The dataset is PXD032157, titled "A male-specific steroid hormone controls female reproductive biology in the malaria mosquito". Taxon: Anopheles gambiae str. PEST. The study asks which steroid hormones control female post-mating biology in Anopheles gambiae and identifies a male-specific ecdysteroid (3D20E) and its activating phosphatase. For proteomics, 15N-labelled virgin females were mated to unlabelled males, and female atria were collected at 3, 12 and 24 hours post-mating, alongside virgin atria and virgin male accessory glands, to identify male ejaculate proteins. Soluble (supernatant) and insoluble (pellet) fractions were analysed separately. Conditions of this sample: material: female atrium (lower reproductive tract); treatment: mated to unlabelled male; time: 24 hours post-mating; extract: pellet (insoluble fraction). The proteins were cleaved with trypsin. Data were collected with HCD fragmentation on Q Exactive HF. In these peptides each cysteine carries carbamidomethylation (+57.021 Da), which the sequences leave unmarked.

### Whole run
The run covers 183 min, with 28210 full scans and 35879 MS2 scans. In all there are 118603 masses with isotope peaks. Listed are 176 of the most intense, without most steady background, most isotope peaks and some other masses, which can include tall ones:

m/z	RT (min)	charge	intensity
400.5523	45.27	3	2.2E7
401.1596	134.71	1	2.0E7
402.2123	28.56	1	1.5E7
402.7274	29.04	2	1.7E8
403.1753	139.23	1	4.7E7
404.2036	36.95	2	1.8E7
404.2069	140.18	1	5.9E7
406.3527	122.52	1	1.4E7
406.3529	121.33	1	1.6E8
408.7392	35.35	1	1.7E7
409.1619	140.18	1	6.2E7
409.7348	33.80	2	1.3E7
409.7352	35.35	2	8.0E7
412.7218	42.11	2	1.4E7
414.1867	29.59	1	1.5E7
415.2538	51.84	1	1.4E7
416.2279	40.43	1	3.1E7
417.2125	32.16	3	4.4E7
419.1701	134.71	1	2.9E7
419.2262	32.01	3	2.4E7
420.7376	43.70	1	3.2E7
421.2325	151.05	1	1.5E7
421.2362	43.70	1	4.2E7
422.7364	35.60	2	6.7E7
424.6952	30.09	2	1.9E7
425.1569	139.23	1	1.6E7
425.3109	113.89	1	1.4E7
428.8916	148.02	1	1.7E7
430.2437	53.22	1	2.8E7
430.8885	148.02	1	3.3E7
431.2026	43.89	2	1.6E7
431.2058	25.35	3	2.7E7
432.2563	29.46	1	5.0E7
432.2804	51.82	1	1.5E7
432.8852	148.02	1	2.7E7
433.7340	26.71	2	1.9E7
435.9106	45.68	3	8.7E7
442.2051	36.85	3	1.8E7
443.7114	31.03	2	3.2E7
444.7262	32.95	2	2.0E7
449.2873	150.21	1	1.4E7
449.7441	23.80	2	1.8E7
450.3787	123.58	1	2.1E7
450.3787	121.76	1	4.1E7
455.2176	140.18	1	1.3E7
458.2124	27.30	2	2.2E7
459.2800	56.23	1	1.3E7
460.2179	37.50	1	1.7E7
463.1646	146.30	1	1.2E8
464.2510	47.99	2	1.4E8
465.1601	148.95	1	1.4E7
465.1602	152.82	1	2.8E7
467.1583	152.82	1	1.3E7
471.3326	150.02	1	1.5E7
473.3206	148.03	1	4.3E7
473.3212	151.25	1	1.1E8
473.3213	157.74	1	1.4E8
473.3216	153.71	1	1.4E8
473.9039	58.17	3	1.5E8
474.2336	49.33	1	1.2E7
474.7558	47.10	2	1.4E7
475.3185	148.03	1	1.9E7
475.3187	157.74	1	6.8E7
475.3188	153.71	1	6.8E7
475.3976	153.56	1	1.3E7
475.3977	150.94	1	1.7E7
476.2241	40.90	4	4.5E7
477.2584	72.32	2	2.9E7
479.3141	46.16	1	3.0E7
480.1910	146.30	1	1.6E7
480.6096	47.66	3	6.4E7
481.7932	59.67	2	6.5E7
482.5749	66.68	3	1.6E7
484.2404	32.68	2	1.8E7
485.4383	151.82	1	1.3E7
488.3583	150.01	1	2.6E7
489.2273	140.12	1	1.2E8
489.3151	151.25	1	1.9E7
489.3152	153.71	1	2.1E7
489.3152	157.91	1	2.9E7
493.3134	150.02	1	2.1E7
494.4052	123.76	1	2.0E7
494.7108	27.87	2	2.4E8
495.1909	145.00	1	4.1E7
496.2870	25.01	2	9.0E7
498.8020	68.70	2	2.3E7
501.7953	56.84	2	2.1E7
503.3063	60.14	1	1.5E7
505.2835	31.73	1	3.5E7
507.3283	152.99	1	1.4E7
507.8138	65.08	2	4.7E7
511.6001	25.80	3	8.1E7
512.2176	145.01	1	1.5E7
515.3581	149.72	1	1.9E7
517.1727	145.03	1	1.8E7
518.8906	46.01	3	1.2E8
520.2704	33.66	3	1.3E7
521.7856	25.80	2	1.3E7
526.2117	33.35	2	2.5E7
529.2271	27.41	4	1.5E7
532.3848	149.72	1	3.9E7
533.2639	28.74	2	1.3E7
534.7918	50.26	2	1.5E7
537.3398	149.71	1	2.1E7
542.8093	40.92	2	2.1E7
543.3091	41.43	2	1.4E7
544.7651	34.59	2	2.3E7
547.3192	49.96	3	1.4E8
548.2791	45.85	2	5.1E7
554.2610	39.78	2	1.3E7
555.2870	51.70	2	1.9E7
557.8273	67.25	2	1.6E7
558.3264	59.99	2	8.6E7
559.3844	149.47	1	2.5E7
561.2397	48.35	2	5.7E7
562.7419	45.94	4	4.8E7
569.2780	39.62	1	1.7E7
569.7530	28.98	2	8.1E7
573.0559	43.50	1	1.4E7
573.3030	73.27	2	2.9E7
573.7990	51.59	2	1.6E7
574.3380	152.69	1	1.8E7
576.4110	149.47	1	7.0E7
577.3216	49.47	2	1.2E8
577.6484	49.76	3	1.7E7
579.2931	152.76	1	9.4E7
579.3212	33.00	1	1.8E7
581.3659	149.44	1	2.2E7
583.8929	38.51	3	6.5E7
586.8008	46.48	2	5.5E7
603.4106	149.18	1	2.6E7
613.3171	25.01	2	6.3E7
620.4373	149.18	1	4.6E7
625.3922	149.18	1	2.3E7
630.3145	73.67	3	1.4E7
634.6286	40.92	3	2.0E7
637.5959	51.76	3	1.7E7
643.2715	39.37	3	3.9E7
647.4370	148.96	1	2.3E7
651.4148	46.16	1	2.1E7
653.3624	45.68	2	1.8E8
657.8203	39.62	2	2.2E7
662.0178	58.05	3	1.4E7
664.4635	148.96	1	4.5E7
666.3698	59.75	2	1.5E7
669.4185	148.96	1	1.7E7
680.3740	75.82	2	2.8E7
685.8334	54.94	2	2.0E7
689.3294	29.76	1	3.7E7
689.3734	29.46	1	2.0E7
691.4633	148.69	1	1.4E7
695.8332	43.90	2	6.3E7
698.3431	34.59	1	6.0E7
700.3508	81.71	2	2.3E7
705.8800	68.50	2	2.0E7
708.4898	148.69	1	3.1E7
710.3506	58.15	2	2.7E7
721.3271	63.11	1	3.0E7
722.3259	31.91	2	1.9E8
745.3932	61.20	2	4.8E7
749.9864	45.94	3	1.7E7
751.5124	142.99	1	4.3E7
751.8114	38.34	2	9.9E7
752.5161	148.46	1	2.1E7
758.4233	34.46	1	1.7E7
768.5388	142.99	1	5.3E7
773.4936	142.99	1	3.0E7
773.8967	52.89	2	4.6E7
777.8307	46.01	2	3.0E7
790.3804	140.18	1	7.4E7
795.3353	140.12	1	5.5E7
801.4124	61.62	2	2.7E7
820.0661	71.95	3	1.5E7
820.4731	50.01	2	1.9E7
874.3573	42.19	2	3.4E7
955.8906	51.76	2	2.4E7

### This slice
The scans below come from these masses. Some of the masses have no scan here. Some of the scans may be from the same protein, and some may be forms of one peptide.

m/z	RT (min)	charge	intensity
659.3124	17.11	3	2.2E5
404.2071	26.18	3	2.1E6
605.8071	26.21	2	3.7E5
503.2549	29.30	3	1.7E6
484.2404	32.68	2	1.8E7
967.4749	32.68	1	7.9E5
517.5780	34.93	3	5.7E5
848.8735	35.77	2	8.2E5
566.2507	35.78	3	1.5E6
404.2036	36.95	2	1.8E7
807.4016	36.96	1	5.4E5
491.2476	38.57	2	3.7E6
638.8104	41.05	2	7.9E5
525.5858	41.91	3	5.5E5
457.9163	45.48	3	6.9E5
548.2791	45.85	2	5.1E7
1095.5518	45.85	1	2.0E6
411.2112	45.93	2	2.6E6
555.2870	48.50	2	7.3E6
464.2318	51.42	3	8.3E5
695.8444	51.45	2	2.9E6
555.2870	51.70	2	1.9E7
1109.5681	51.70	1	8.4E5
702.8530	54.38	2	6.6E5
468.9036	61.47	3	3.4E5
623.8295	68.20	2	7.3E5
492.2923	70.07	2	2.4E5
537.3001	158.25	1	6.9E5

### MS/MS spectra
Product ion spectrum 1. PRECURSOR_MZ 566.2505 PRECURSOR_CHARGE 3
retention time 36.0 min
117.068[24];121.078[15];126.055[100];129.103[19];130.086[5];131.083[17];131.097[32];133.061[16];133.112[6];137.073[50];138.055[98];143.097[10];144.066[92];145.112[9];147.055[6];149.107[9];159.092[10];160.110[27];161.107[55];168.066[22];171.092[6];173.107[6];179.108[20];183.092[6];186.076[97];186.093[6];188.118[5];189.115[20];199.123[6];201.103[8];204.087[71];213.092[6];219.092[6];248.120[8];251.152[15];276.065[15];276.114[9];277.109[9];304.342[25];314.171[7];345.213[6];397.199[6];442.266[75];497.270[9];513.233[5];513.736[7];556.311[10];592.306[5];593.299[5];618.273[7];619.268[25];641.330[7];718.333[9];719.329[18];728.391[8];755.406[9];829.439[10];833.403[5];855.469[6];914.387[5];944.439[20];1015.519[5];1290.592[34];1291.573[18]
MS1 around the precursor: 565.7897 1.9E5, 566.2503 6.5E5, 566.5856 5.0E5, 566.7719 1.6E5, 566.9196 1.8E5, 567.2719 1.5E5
Fragment assignments: 129.103 is y1-H2O | 130.086 is y1-NH3 | 138.055 is HexNAc fragment oxonium | 144.066 is HexNAc fragment oxonium | 159.092 is immonium W | 168.066 is HexNAc-2H2O oxonium | 173.107 is y3 2+ | 186.076 is HexNAc-H2O oxonium | 204.087 is HexNAc oxonium | 276.065 is b2 | 314.171 is y6 2+ | 345.213 is y3 | 442.266 is y4 | 556.311 is y5 | 728.391 is y7 | 829.439 is y8 | 1015.519 is y9 | 1290.592 is Y0
Proposed peptides: {"DCWTTANPPTK plus O-linked sugar of composition HexNAc2 (+406.159 Da), site not determined": "90%"}
Source protein: AGAP009356-PA (AgaP_AGAP009356, Q7QGE3)

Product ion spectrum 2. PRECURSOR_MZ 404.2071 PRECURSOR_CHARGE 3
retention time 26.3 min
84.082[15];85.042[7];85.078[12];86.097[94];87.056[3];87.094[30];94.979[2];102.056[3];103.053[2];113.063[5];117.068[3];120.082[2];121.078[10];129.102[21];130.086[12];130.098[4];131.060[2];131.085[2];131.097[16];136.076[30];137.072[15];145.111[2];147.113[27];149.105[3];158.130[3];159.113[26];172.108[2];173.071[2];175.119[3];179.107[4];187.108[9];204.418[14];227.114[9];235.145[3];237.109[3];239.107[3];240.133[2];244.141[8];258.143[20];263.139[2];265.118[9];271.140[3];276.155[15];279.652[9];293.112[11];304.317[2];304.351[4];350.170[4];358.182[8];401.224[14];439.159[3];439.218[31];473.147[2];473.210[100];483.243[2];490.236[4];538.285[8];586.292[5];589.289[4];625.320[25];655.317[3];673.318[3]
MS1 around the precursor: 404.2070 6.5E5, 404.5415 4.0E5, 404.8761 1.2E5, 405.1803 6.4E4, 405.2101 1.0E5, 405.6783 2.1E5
Fragment assignments: 84.082 is immonium K-NH3 | 86.097 is immonium L/I | 87.056 is immonium N | 102.056 is immonium E | 129.102 is y1-H2O | 130.086 is y1-NH3 | 136.076 is immonium Y | 147.113 is y1 | 159.113 is internal-SV-CO | 187.108 is internal-SV | 227.114 is b2-NH3 | 235.145 is internal-VY-CO | 237.109 is b4 2+ | 244.141 is b2 | 258.143 is y2-H2O | 263.139 is internal-VY | 265.118 is internal-YE-CO | 276.155 is y2 | 293.112 is internal-YE | 350.170 is internal-SVY | 358.182 is b3 | 439.218 is y3 | 473.210 is b4 | 538.285 is y4 | 586.292 is b5 | 625.320 is y5 | 655.317 is b6-H2O | 673.318 is b6
Proposed peptides: {"SRNDISVYEK": "99%"}
Source protein: AGAP009356-PA (AgaP_AGAP009356, Q7QGE3)

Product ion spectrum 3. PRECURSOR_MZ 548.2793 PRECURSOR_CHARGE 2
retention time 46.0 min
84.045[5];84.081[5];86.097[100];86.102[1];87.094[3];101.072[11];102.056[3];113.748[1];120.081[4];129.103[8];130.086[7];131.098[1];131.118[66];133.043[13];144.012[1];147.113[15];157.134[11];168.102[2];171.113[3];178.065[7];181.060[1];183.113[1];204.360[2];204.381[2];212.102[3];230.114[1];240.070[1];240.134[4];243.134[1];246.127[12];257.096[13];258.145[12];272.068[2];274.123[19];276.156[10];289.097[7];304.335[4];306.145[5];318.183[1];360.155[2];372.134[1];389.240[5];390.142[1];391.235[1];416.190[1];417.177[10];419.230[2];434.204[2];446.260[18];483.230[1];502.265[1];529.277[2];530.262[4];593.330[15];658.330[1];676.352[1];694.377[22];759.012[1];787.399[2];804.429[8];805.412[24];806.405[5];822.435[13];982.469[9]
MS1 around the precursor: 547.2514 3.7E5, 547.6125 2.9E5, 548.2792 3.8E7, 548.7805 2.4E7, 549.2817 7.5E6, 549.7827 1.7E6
Fragment assignments: 84.045 is immonium E-H2O | 84.081 is immonium K-NH3 | 86.097 is immonium L/I | 101.072 is immonium Q | 102.056 is immonium E | 120.081 is immonium F | 129.103 is y1-H2O | 130.086 is y1-NH3 | 133.043 is immonium C(cam) | 147.113 is y1 | 171.113 is internal-GL | 212.102 is internal-QT-H2O | 230.114 is internal-QT | 243.134 is internal-LE | 246.127 is a2 | 258.145 is y2-H2O | 274.123 is b2 | 276.156 is y2 | 289.097 is internal-CQ | 306.145 is internal-TFG | 318.183 is internal-FGL | 372.134 is internal-CQT-H2O | 389.240 is y3 | 390.142 is internal-CQT | 419.230 is internal-TFGL | 434.204 is internal-QTFG | 446.260 is y4 | 593.330 is y5 | 694.377 is y6 | 804.429 is y7-H2O | 805.412 is y7-NH3 | 822.435 is y7 | 982.469 is y8
Proposed peptides: {"LCQTFGLEK": "99%"}
Source protein: AGAP009356-PA (AgaP_AGAP009356, Q7QGE3)

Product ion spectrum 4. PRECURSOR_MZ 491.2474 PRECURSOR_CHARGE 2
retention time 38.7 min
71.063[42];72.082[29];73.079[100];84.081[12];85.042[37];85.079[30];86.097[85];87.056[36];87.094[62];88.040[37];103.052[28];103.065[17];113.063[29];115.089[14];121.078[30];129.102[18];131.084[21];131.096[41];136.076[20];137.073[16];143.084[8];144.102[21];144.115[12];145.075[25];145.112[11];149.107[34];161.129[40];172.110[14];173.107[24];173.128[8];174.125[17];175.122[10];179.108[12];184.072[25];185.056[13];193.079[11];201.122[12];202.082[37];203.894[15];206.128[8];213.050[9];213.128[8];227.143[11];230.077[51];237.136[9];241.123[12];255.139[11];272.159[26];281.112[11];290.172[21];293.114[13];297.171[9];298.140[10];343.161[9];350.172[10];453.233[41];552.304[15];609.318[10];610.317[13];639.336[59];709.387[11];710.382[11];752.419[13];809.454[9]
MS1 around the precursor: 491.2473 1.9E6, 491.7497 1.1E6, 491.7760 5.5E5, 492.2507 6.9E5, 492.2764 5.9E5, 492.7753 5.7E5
Fragment assignments: 72.082 is immonium V | 84.081 is immonium K-NH3 | 86.097 is immonium L/I | 87.056 is a1 | 88.040 is immonium D | 129.102 is y1-H2O | 136.076 is immonium Y | 202.082 is a2 | 213.050 is b2-NH3 | 230.077 is b2 | 272.159 is y2-H2O | 290.172 is y2 | 343.161 is b3 | 350.172 is internal-SVY | 453.233 is y3 | 552.304 is y4 | 639.336 is y5 | 752.419 is y6
Proposed peptides: {"NDISVYE[Methyl]K": "50%", "NDISVYEK[Methyl]": "40%"}
Source protein: AGAP009356-PA (AgaP_AGAP009356, Q7QGE3)

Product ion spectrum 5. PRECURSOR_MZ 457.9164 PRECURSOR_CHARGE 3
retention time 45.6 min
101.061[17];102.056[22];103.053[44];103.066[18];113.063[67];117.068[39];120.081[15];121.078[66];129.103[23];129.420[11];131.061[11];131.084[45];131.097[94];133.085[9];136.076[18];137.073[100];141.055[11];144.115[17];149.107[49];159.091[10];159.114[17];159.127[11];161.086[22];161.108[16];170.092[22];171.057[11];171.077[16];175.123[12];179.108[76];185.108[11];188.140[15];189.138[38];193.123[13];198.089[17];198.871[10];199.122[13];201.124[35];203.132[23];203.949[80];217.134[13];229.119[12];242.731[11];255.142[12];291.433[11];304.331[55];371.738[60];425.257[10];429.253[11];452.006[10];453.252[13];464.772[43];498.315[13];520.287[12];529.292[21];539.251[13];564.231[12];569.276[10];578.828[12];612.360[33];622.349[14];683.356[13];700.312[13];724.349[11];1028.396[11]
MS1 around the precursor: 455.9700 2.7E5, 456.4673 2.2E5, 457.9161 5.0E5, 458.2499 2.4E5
Fragment assignments: 102.056 is immonium E | 198.089 is b2-H2O | 371.738 is y6 2+ | 429.253 is y7 2+ | 464.772 is y8 2+ | 498.315 is y4-NH3 | 520.287 is y9-H2O 2+ | 529.292 is y9 2+ | 578.828 is y10 2+ | 612.360 is y5-NH3 | 622.349 is y11 2+
Proposed peptides: {"QSVEADINGLR[Methyl]R": "55%", "QSVEADINGLRR[Methyl]": "30%"}
Source protein: Keratin, type I cytoskeletal 10 (KRT10, P13645, Homo sapiens) (or a close relative), a common contaminant

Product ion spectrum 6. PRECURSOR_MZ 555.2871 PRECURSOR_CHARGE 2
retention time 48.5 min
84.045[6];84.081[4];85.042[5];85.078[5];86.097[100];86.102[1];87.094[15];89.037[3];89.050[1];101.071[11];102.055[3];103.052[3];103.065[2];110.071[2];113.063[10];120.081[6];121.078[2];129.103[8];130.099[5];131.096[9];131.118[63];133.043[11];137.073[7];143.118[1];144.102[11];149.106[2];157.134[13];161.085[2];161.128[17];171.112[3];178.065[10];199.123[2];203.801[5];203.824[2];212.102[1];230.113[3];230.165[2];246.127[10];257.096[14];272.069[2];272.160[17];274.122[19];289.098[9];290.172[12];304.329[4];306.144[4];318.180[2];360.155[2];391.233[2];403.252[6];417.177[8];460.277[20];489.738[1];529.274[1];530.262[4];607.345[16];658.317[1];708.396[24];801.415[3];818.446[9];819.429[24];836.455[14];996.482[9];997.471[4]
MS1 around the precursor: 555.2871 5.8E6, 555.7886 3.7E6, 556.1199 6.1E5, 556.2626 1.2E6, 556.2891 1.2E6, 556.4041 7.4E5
Against scan 3, this peptide measures about 14.02 Da heavier. The peaks in common include scan 3's b2. Moved by the same mass: scan 3's y1 to 161.128, y2 to 290.172, y3 to 403.252, y4 to 460.277, y5 to 607.345.
Fragment assignments: 84.045 is immonium E-H2O | 86.097 is immonium L/I | 101.071 is immonium Q | 102.055 is immonium E | 120.081 is immonium F | 133.043 is immonium C(cam) | 143.118 is y1-H2O | 144.102 is y1-NH3 | 161.128 is y1 | 171.112 is internal-GL | 212.102 is internal-QT-H2O | 230.113 is internal-QT | 246.127 is a2 | 272.160 is y2-H2O | 274.122 is b2 | 289.098 is internal-CQ | 290.172 is y2 | 306.144 is internal-TFG | 318.180 is internal-FGL | 403.252 is y3 | 460.277 is y4 | 489.738 is y8-H2O 2+ | 607.345 is y5 | 708.396 is y6 | 818.446 is y7-H2O | 819.429 is y7-NH3 | 836.455 is y7 | 996.482 is y8
Proposed peptides: {"LCQTFGLEK[Methyl]": "80%", "LCQTFGLE[Methyl]K": "10%"}
Source protein: AGAP009356-PA (AgaP_AGAP009356, Q7QGE3)

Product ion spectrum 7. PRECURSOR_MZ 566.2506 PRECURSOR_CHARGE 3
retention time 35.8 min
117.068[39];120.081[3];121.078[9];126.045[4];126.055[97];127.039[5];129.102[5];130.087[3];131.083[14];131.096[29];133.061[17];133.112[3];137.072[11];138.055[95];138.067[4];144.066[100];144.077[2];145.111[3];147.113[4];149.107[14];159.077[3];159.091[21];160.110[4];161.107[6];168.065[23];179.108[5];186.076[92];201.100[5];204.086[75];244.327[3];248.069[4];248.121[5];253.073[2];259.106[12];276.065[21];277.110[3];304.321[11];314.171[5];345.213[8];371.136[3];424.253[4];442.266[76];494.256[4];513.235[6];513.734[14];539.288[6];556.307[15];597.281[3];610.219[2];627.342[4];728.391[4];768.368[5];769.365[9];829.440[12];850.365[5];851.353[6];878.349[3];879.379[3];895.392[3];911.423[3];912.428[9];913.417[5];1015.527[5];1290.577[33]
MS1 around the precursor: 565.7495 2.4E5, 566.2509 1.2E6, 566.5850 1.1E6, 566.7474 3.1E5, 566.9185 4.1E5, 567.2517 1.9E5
Fragment assignments: 129.102 is y1-H2O | 130.087 is y1-NH3 | 138.055 is HexNAc fragment oxonium | 144.066 is HexNAc fragment oxonium | 147.113 is y1 | 159.091 is immonium W | 168.065 is HexNAc-2H2O oxonium | 186.076 is HexNAc-H2O oxonium | 204.086 is HexNAc oxonium | 248.069 is a2 | 276.065 is b2 | 314.171 is y6 2+ | 345.213 is y3 | 424.253 is y4-H2O | 442.266 is y4 | 539.288 is y5-NH3 | 556.307 is y5 | 627.342 is y6 | 728.391 is y7 | 829.440 is y8 | 1015.527 is y9 | 1290.577 is Y0
Proposed peptides: {"DCWTTANPPTK with O-linked sugar of composition HexNAc2 (+406.159 Da) (unlocalised)": "90%"}
Source protein: AGAP009356-PA (AgaP_AGAP009356, Q7QGE3)

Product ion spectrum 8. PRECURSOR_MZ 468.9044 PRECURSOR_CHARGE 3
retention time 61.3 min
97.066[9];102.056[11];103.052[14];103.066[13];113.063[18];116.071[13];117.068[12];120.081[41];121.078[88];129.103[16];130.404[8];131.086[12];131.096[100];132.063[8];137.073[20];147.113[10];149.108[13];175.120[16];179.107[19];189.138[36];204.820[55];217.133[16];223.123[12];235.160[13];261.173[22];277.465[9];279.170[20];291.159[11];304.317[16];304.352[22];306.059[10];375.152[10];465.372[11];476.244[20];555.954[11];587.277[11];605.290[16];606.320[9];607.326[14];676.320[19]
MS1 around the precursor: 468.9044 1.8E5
Fragment assignments: 102.056 is immonium E | 175.120 is y1 | 476.244 is y4 | 587.277 is y5-H2O | 605.290 is y5 | 676.320 is y6
Proposed peptides: {"QSLEASLAETE[Methyl]GR": "25%", "QSLEASLAETEGR[Methyl]": "5%"}
Source protein: Keratin, type I cytoskeletal 10 (KRT10, P13645, Homo sapiens) (or a close relative), a common contaminant, if the peptide is right

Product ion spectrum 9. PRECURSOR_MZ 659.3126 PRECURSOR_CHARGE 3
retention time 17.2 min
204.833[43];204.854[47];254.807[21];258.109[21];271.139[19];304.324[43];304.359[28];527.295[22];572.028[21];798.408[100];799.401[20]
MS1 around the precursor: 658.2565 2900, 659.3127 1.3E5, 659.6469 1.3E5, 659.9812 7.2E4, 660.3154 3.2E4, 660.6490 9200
Fragment assignments: 271.139 is b3 | 527.295 is y5 | 798.408 is y8
Proposed peptides: {"AAQEQQQHEQPSSPSPAR": "60%"}
Source protein: AGAP003116-PA (1273786, Q7QBL5), if the peptide is right

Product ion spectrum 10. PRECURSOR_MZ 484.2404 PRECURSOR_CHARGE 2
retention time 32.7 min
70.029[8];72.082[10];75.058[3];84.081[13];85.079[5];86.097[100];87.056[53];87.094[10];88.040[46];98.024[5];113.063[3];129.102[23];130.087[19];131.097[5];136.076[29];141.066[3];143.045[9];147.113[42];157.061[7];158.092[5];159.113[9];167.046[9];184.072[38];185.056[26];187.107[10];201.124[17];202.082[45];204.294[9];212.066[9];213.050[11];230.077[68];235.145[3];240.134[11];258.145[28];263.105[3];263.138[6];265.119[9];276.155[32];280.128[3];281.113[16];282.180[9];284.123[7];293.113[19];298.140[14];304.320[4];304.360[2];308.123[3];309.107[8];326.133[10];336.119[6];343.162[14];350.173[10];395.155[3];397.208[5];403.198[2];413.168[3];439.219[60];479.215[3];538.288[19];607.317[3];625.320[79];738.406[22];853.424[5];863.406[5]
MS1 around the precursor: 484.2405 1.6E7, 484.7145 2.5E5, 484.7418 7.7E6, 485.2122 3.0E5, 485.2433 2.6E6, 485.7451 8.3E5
Relative to scan 2, the neutral mass is about 243.13 Da lighter. Shared peaks include scan 2's y1, y2, y3, y4 and y5. Moved by the same mass: scan 2's b4 to 230.077 (b2 here), b5 to 343.162 (b3 here).
Fragment assignments: 72.082 is immonium V | 84.081 is immonium K-NH3 | 86.097 is immonium L/I | 87.056 is a1 | 88.040 is immonium D | 129.102 is y1-H2O | 130.087 is y1-NH3 | 136.076 is immonium Y | 147.113 is y1 | 159.113 is internal-SV-CO | 187.107 is internal-SV | 201.124 is internal-IS | 202.082 is a2 | 212.066 is b2-H2O | 213.050 is b2-NH3 | 230.077 is b2 | 235.145 is internal-VY-CO | 258.145 is y2-H2O | 263.138 is internal-VY | 265.119 is internal-YE-CO | 276.155 is y2 | 293.113 is internal-YE | 326.133 is b3-NH3 | 343.162 is b3 | 350.173 is internal-SVY | 413.168 is b4-NH3 | 439.219 is y3 | 479.215 is internal-SVYE | 538.288 is y4 | 625.320 is y5 | 738.406 is y6 | 853.424 is y7
Proposed peptides: {"NDISVYEK": "99%"}
Source protein: AGAP009356-PA (AgaP_AGAP009356, Q7QGE3)

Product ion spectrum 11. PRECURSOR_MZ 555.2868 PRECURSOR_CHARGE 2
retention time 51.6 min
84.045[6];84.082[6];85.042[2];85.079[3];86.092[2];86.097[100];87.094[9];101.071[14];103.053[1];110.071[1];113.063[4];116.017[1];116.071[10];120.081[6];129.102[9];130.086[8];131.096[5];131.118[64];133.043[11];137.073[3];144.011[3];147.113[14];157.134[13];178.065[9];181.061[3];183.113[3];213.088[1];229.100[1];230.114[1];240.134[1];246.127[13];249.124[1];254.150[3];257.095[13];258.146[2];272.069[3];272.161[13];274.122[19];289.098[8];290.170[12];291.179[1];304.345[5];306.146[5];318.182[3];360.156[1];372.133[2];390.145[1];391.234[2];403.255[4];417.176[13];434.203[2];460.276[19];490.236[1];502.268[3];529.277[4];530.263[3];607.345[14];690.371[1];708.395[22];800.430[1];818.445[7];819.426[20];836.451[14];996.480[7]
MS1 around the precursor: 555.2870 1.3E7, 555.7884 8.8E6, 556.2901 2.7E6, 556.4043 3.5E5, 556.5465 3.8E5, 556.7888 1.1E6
Against scan 3, the neutral mass is about 14.01 Da heavier. The peaks in common include that scan's b2 and y1. Moved by the same mass: that scan's y2 to 290.170, y3 to 403.255, y4 to 460.276, y5 to 607.345, y6 to 708.395.
Fragment assignments: 84.045 is immonium Q-NH3 | 84.082 is immonium K-NH3 | 86.097 is immonium L/I | 101.071 is immonium Q | 120.081 is immonium F | 129.102 is y1-H2O | 130.086 is y1-NH3 | 133.043 is immonium C(cam) | 147.113 is y1 | 230.114 is internal-QT | 246.127 is a2 | 249.124 is internal-TF | 272.161 is y2-H2O | 274.122 is b2 | 289.098 is internal-CQ | 290.170 is y2 | 306.146 is internal-TFG | 318.182 is internal-FGL | 372.133 is internal-CQT-H2O | 390.145 is internal-CQT | 403.255 is y3 | 434.203 is internal-QTFG | 460.276 is y4 | 490.236 is y8-NH3 2+ | 607.345 is y5 | 708.395 is y6 | 818.445 is y7-H2O | 819.426 is y7-NH3 | 836.451 is y7 | 996.480 is y8
Proposed peptides: {"LCQTFGLE[Methyl]K": "90%"}
Source protein: AGAP009356-PA (AgaP_AGAP009356, Q7QGE3)

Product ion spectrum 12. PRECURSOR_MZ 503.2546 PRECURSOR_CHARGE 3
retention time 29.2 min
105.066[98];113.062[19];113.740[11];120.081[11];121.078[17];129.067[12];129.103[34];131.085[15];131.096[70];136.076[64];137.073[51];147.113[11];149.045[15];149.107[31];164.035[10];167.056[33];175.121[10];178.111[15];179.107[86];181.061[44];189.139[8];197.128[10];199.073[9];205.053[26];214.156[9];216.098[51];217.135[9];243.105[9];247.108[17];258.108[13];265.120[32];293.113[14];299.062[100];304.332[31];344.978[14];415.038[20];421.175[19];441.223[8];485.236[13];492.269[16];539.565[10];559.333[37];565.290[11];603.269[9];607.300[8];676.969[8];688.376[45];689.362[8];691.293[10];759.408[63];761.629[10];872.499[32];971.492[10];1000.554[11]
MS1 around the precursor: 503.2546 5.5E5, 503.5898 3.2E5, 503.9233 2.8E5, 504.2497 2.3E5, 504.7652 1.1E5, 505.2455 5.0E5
Fragment assignments: 129.103 is y1-H2O | 136.076 is immonium Y | 147.113 is y1 | 199.073 is b2-NH3 | 216.098 is b2 | 421.175 is internal-QYE | 492.269 is y8-NH3 2+ | 559.333 is y4 | 688.376 is y5 | 759.408 is y6 | 872.499 is y7 | 1000.554 is y8
Proposed peptides: {"SQYEQLAEQNR[Methyl]K": "85%"}
Source protein: Keratin, type I cytoskeletal 10 (KRT10, P13645, Homo sapiens) (or a close relative), a common contaminant

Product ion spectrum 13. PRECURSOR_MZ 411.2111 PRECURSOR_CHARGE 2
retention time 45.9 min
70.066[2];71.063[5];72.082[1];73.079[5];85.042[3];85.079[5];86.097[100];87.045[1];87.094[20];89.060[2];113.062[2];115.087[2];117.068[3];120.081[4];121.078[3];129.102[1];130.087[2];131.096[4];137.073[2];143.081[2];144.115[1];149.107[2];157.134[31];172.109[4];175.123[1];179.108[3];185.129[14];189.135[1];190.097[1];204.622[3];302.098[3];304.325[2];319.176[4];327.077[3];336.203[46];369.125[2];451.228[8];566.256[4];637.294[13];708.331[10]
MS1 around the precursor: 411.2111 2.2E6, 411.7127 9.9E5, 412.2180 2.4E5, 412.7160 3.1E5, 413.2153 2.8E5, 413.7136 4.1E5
Fragment assignments: 86.097 is immonium L/I | 115.087 is internal-AA-CO | 120.081 is immonium F | 143.081 is internal-AA | 157.134 is a2 | 172.109 is y1-NH3 | 185.129 is b2 | 189.135 is y1 | 302.098 is internal-ADD | 319.176 is y2-NH3 | 336.203 is y2 | 451.228 is y3 | 566.256 is y4 | 637.294 is y5 | 708.331 is y6
Proposed peptides: {"LAADDFR[Methyl]": "90%"}
Source protein: Keratin, type I cytoskeletal 10 (KRT10, P13645, Homo sapiens) (or a close relative), a common contaminant

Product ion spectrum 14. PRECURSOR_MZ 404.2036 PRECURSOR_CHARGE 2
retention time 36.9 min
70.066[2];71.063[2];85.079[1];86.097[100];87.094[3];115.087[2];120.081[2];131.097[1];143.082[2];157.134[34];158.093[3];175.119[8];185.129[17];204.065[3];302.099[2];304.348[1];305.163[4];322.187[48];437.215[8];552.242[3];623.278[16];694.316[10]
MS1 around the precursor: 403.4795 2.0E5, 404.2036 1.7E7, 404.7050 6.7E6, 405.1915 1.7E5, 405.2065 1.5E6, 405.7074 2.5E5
Relative to scan 13, this peptide measures about 14.01 Da lighter. Recurring here: scan 13's b2. Shifted by that mass: scan 13's y1 to 175.119, y2 to 322.187, y3 to 437.215, y4 to 552.242, y5 to 623.278.
Fragment assignments: 86.097 is immonium L/I | 115.087 is internal-AA-CO | 120.081 is immonium F | 143.082 is internal-AA | 157.134 is a2 | 158.093 is y1-NH3 | 175.119 is y1 | 185.129 is b2 | 302.099 is internal-ADD | 305.163 is y2-NH3 | 322.187 is y2 | 437.215 is y3 | 552.242 is y4 | 623.278 is y5 | 694.316 is y6
Proposed peptides: {"LAADDFR": "99%"}
Source protein: Keratin, type I cytoskeletal 10 (KRT10, P13645, Homo sapiens) (or a close relative), a common contaminant

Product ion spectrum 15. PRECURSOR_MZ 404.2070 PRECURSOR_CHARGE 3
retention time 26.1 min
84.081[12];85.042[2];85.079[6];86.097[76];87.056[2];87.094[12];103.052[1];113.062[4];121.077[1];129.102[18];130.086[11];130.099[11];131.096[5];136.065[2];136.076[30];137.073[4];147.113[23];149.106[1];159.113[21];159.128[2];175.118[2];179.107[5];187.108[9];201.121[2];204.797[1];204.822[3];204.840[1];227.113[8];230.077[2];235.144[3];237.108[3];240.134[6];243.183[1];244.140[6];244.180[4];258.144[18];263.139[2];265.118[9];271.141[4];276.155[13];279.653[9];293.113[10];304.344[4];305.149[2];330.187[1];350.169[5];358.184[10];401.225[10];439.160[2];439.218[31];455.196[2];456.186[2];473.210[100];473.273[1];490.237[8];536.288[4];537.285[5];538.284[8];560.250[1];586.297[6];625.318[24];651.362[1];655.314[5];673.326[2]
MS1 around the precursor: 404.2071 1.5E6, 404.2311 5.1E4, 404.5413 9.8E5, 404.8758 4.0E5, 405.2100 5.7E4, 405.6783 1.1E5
Same precursor as scan 2 and at about the same time. The peaks in common include scan 2's b4 2+, b5, b6, y1, y2, y3, y4 and y5.
Fragment assignments: 84.081 is immonium K-NH3 | 86.097 is immonium L/I | 87.056 is immonium N | 129.102 is y1-H2O | 130.086 is y1-NH3 | 136.076 is immonium Y | 147.113 is y1 | 159.113 is internal-SV-CO | 187.108 is internal-SV | 201.121 is internal-IS | 227.113 is b2-NH3 | 230.077 is internal-ND | 235.144 is internal-VY-CO | 237.108 is b4 2+ | 244.140 is b2 | 258.144 is y2-H2O | 263.139 is internal-VY | 265.118 is internal-YE-CO | 276.155 is y2 | 293.113 is internal-YE | 330.187 is a3 | 350.169 is internal-SVY | 358.184 is b3 | 439.218 is y3 | 455.196 is b4-H2O | 456.186 is b4-NH3 | 473.210 is b4 | 538.284 is y4 | 586.297 is b5 | 625.318 is y5 | 655.314 is b6-H2O | 673.326 is b6
Proposed peptides: {"SRNDISVYEK": "99%"}
Source protein: AGAP009356-PA (AgaP_AGAP009356, Q7QGE3)

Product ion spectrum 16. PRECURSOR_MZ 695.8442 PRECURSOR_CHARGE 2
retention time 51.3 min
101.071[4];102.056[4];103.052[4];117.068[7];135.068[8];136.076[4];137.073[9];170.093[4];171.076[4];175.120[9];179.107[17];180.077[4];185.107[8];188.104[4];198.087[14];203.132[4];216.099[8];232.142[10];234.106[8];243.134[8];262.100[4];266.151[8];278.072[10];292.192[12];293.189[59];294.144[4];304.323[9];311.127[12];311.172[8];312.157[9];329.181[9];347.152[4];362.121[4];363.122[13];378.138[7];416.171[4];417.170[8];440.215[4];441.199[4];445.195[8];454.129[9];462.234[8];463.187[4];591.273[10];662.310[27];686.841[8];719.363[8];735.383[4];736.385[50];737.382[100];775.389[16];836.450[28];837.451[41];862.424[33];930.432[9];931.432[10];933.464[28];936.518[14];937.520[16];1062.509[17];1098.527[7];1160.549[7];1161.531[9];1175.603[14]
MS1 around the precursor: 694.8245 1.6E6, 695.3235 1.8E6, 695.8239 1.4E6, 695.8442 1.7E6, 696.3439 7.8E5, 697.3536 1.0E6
Fragment assignments: 101.071 is a1 | 102.056 is immonium E | 175.120 is y1 | 188.104 is a2 | 198.087 is b2-H2O | 216.099 is b2 | 232.142 is y2 | 311.172 is b3-H2O | 312.157 is b3-NH3 | 329.181 is b3 | 440.215 is b4-H2O | 441.199 is b4-NH3 | 445.195 is y4-NH3 | 462.234 is y4 | 591.273 is y5 | 662.310 is y6 | 686.841 is precursor-H2O 2+ | 775.389 is y7 | 862.424 is y8 | 933.464 is y9 | 1062.509 is y10 | 1175.603 is y11
Proposed peptides: {"QSLEASLAETEGR": "99%"}
Source protein: Keratin, type I cytoskeletal 10 (KRT10, P13645, Homo sapiens) (or a close relative), a common contaminant

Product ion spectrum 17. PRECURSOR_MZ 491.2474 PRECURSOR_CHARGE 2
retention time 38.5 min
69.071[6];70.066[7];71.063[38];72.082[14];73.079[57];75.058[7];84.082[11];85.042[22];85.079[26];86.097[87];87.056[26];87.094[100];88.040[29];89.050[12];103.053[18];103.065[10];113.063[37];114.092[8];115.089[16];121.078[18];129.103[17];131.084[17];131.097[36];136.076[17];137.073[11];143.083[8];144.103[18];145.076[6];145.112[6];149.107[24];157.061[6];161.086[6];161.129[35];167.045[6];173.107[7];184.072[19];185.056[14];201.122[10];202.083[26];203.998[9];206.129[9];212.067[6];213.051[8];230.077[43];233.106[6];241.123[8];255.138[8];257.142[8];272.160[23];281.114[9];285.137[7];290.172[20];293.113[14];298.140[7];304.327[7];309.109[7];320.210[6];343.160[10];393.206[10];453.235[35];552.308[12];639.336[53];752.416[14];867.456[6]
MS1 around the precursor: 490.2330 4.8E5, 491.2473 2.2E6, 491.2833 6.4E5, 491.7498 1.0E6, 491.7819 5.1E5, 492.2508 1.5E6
Compared with scan 10, the neutral mass is about 14.01 Da heavier. Recurring here: that scan's b2 and b3. Shifted by that mass: that scan's y2 to 290.172, y3 to 453.235, y4 to 552.308, y5 to 639.336, y6 to 752.416.
Fragment assignments: 72.082 is immonium V | 84.082 is immonium K-NH3 | 86.097 is immonium L/I | 87.056 is a1 | 88.040 is immonium D | 129.103 is y1-H2O | 136.076 is immonium Y | 202.083 is a2 | 212.067 is b2-H2O | 213.051 is b2-NH3 | 230.077 is b2 | 272.160 is y2-H2O | 290.172 is y2 | 343.160 is b3 | 453.235 is y3 | 552.308 is y4 | 639.336 is y5 | 752.416 is y6 | 867.456 is y7
Proposed peptides: {"NDISVYE[Methyl]K": "50%", "NDISVYEK[Methyl]": "35%"}
Source protein: AGAP009356-PA (AgaP_AGAP009356, Q7QGE3)

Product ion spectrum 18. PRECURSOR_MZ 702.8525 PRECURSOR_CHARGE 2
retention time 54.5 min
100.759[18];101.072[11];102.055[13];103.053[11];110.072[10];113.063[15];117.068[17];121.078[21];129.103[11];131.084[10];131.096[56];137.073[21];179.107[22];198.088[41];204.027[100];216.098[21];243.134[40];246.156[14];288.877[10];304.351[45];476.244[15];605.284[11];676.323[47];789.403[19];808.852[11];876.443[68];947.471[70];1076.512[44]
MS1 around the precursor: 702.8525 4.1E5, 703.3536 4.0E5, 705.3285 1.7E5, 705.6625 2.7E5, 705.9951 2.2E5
Fragment assignments: 101.072 is a1 | 102.055 is immonium E | 198.088 is b2-H2O | 216.098 is b2 | 243.134 is internal-LE | 246.156 is y2 | 476.244 is y4 | 605.284 is y5 | 676.323 is y6 | 789.403 is y7 | 876.443 is y8 | 947.471 is y9 | 1076.512 is y10
Proposed peptides: {"QSLEASLAETEGR[Methyl]": "45%", "QSLEASLAETE[Methyl]GR": "40%"}
Source protein: Keratin, type I cytoskeletal 10 (KRT10, P13645, Homo sapiens) (or a close relative), a common contaminant

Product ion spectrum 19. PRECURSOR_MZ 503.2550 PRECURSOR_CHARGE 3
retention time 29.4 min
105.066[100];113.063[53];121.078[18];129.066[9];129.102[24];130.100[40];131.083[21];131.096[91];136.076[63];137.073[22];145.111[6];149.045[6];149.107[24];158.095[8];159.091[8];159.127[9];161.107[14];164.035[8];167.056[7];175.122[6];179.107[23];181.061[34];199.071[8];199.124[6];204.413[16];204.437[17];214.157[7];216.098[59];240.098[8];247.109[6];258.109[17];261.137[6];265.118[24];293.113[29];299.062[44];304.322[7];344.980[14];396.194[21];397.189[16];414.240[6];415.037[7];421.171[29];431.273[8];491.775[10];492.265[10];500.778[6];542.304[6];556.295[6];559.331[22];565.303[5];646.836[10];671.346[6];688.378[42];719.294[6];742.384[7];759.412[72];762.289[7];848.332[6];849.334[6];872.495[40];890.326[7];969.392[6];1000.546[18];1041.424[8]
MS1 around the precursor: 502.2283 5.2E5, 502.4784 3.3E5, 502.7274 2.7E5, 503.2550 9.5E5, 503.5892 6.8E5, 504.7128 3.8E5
The same precursor as scan 12 and at about the same time. The peaks in common include scan 12's b2, y4, y5, y6, y7 and y8.
Fragment assignments: 129.102 is y1-H2O | 136.076 is immonium Y | 199.071 is b2-NH3 | 216.098 is b2 | 421.171 is internal-QYE | 431.273 is y3 | 491.775 is y8-H2O 2+ | 492.265 is y8-NH3 2+ | 500.778 is y8 2+ | 542.304 is y4-NH3 | 556.295 is y9-H2O 2+ | 559.331 is y4 | 565.303 is y9 2+ | 646.836 is y10 2+ | 671.346 is y5-NH3 | 688.378 is y5 | 742.384 is y6-NH3 | 759.412 is y6 | 872.495 is y7 | 1000.546 is y8
Proposed peptides: {"SQYEQLAEQNR[Methyl]K": "90%"}
Source protein: Keratin, type I cytoskeletal 10 (KRT10, P13645, Homo sapiens) (or a close relative), a common contaminant

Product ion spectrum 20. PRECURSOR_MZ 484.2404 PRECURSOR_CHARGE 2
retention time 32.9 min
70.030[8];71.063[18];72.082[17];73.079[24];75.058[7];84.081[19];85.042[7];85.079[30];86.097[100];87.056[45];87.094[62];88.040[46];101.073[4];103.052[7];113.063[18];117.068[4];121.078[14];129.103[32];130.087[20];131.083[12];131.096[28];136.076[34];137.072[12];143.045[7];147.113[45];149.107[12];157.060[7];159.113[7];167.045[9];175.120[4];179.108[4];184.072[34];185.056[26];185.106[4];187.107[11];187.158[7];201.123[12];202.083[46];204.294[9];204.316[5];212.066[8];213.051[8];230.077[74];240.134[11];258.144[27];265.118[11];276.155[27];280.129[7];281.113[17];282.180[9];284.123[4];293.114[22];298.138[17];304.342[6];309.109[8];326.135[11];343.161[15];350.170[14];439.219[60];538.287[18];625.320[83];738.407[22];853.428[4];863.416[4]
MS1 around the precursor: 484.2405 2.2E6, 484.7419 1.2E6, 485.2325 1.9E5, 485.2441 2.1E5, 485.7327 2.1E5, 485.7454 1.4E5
The same precursor as scan 10 and at about the same time. The peaks in common include scan 10's b3, y1, y2, y3, y4, y5, y6 and y7.
Fragment assignments: 72.082 is immonium V | 84.081 is immonium K-NH3 | 86.097 is immonium L/I | 87.056 is a1 | 88.040 is immonium D | 129.103 is y1-H2O | 130.087 is y1-NH3 | 136.076 is immonium Y | 147.113 is y1 | 159.113 is internal-SV-CO | 187.107 is internal-SV | 201.123 is internal-IS | 202.083 is a2 | 212.066 is b2-H2O | 213.051 is b2-NH3 | 230.077 is b2 | 258.144 is y2-H2O | 265.118 is internal-YE-CO | 276.155 is y2 | 293.114 is internal-YE | 326.135 is b3-NH3 | 343.161 is b3 | 350.170 is internal-SVY | 439.219 is y3 | 538.287 is y4 | 625.320 is y5 | 738.407 is y6 | 853.428 is y7
Proposed peptides: {"NDISVYEK": "99%"}
Source protein: AGAP009356-PA (AgaP_AGAP009356, Q7QGE3)

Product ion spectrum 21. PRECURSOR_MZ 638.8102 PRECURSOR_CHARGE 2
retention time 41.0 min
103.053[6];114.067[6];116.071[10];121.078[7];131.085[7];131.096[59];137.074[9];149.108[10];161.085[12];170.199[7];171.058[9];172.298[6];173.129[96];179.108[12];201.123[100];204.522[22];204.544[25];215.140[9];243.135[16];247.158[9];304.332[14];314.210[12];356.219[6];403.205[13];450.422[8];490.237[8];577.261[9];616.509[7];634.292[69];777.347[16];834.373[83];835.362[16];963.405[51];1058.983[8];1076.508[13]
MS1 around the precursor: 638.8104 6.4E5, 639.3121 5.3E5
Fragment assignments: 173.129 is a2 | 201.123 is b2 | 215.140 is internal-LE-CO | 243.135 is internal-LE | 314.210 is b3 | 356.219 is internal-LLE | 403.205 is y5 | 490.237 is y6 | 577.261 is y7 | 634.292 is y8 | 777.347 is y9 | 834.373 is y10 | 963.405 is y11 | 1076.508 is y12
Proposed peptides: {"SLLEGE[Methyl]GSSGGGGR": "90%"}
Source protein: Keratin, type I cytoskeletal 10 (KRT10, P13645, Homo sapiens) (or a close relative), a common contaminant

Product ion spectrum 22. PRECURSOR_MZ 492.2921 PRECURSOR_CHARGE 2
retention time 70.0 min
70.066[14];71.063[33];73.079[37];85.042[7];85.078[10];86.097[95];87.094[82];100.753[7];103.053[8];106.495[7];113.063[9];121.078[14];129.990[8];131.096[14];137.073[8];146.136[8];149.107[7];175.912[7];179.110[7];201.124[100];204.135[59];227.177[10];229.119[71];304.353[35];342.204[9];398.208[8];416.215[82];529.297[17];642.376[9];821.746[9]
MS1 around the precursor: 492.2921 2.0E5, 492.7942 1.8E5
Fragment assignments: 70.066 is immonium P | 86.097 is immonium L/I | 201.124 is a2 | 204.135 is y2 | 227.177 is internal-LL | 229.119 is b2 | 342.204 is b3 | 398.208 is y4-H2O | 416.215 is y4 | 529.297 is y5
Proposed peptides: {"DLLLLPDGK": "99%"}
Source protein: Cilia- and flagella-associated protein 52 (A0A1S4GQN3)

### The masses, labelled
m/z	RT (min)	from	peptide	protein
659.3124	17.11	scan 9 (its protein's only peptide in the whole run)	AAQEQQQHEQPSSPSPAR (uncertain)	AGAP003116-PA (Q7QBL5), if the peptide is right (rests on one peptide)
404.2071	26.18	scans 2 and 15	SRNDISVYEK	AGAP009356-PA (Q7QGE3)
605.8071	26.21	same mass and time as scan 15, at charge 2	SRNDISVYEK	AGAP009356-PA (Q7QGE3)
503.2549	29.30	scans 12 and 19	SQYEQLAEQNR[Methyl]K	KRT10 of Homo sapiens (or a close relative), a contaminant
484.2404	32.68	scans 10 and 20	NDISVYEK	AGAP009356-PA (Q7QGE3)
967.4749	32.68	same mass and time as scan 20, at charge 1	NDISVYEK	AGAP009356-PA (Q7QGE3)
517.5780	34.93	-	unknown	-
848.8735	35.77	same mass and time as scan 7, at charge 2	DCWTTANPPTK plus O-linked sugar of composition HexNAc2 (+406.159 Da), site not determined	AGAP009356-PA (Q7QGE3)
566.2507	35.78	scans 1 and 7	DCWTTANPPTK, carrying O-linked sugar of composition HexNAc2 (+406.159 Da) at an undetermined site	AGAP009356-PA (Q7QGE3)
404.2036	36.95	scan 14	LAADDFR	KRT10 of Homo sapiens (or a close relative), a contaminant
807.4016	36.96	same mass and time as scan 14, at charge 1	LAADDFR	KRT10 of Homo sapiens (or a close relative), a contaminant
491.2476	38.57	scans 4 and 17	NDISVYE[Methyl]K (site uncertain)	AGAP009356-PA (Q7QGE3)
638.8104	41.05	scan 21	SLLEGE[Methyl]GSSGGGGR	KRT10 of Homo sapiens (or a close relative), a contaminant
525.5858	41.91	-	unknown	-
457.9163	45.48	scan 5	QSVEADINGLR[Methyl]R (site uncertain)	KRT10 of Homo sapiens (or a close relative), a contaminant
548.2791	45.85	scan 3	LCQTFGLEK	AGAP009356-PA (Q7QGE3)
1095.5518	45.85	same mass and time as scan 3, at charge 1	LCQTFGLEK	AGAP009356-PA (Q7QGE3)
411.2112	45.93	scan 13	LAADDFR[Methyl]	KRT10 of Homo sapiens (or a close relative), a contaminant
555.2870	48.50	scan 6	LCQTFGLEK[Methyl] (site uncertain)	AGAP009356-PA (Q7QGE3)
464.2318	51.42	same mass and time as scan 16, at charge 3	QSLEASLAETEGR	KRT10 of Homo sapiens (or a close relative), a contaminant
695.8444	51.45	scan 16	QSLEASLAETEGR	KRT10 of Homo sapiens (or a close relative), a contaminant
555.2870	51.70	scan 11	LCQTFGLE[Methyl]K	AGAP009356-PA (Q7QGE3)
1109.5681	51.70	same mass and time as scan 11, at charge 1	LCQTFGLE[Methyl]K	AGAP009356-PA (Q7QGE3)
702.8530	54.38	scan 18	QSLEASLAETEGR[Methyl] (site uncertain)	KRT10 of Homo sapiens (or a close relative), a contaminant
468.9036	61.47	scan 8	QSLEASLAETE[Methyl]GR (only a guess)	KRT10 of Homo sapiens (or a close relative), a contaminant, if the peptide is right
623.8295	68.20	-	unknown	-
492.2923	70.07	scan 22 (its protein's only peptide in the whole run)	DLLLLPDGK	Cilia- and flagella-associated protein 52 (A0A1S4GQN3) (rests on one peptide)
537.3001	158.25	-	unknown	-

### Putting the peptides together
- Scans 1, 2, 3, 4, 6, 7, 10, 11, 15, 17 and 20: 4 peptides of AGAP009356-PA (AgaP_AGAP009356, Q7QGE3). These scans cover residues 24-53 of its 71 residues.
- Scans 5, 12, 13, 14, 16, 18, 19 and 21: 5 peptides of Keratin, type I cytoskeletal 10 (KRT10, P13645, Homo sapiens), a common contaminant. These scans cover residues 229-235, 246-257, 323-334, 387-399 and 451-464 of its 584 residues. Scan 8 may belong here too.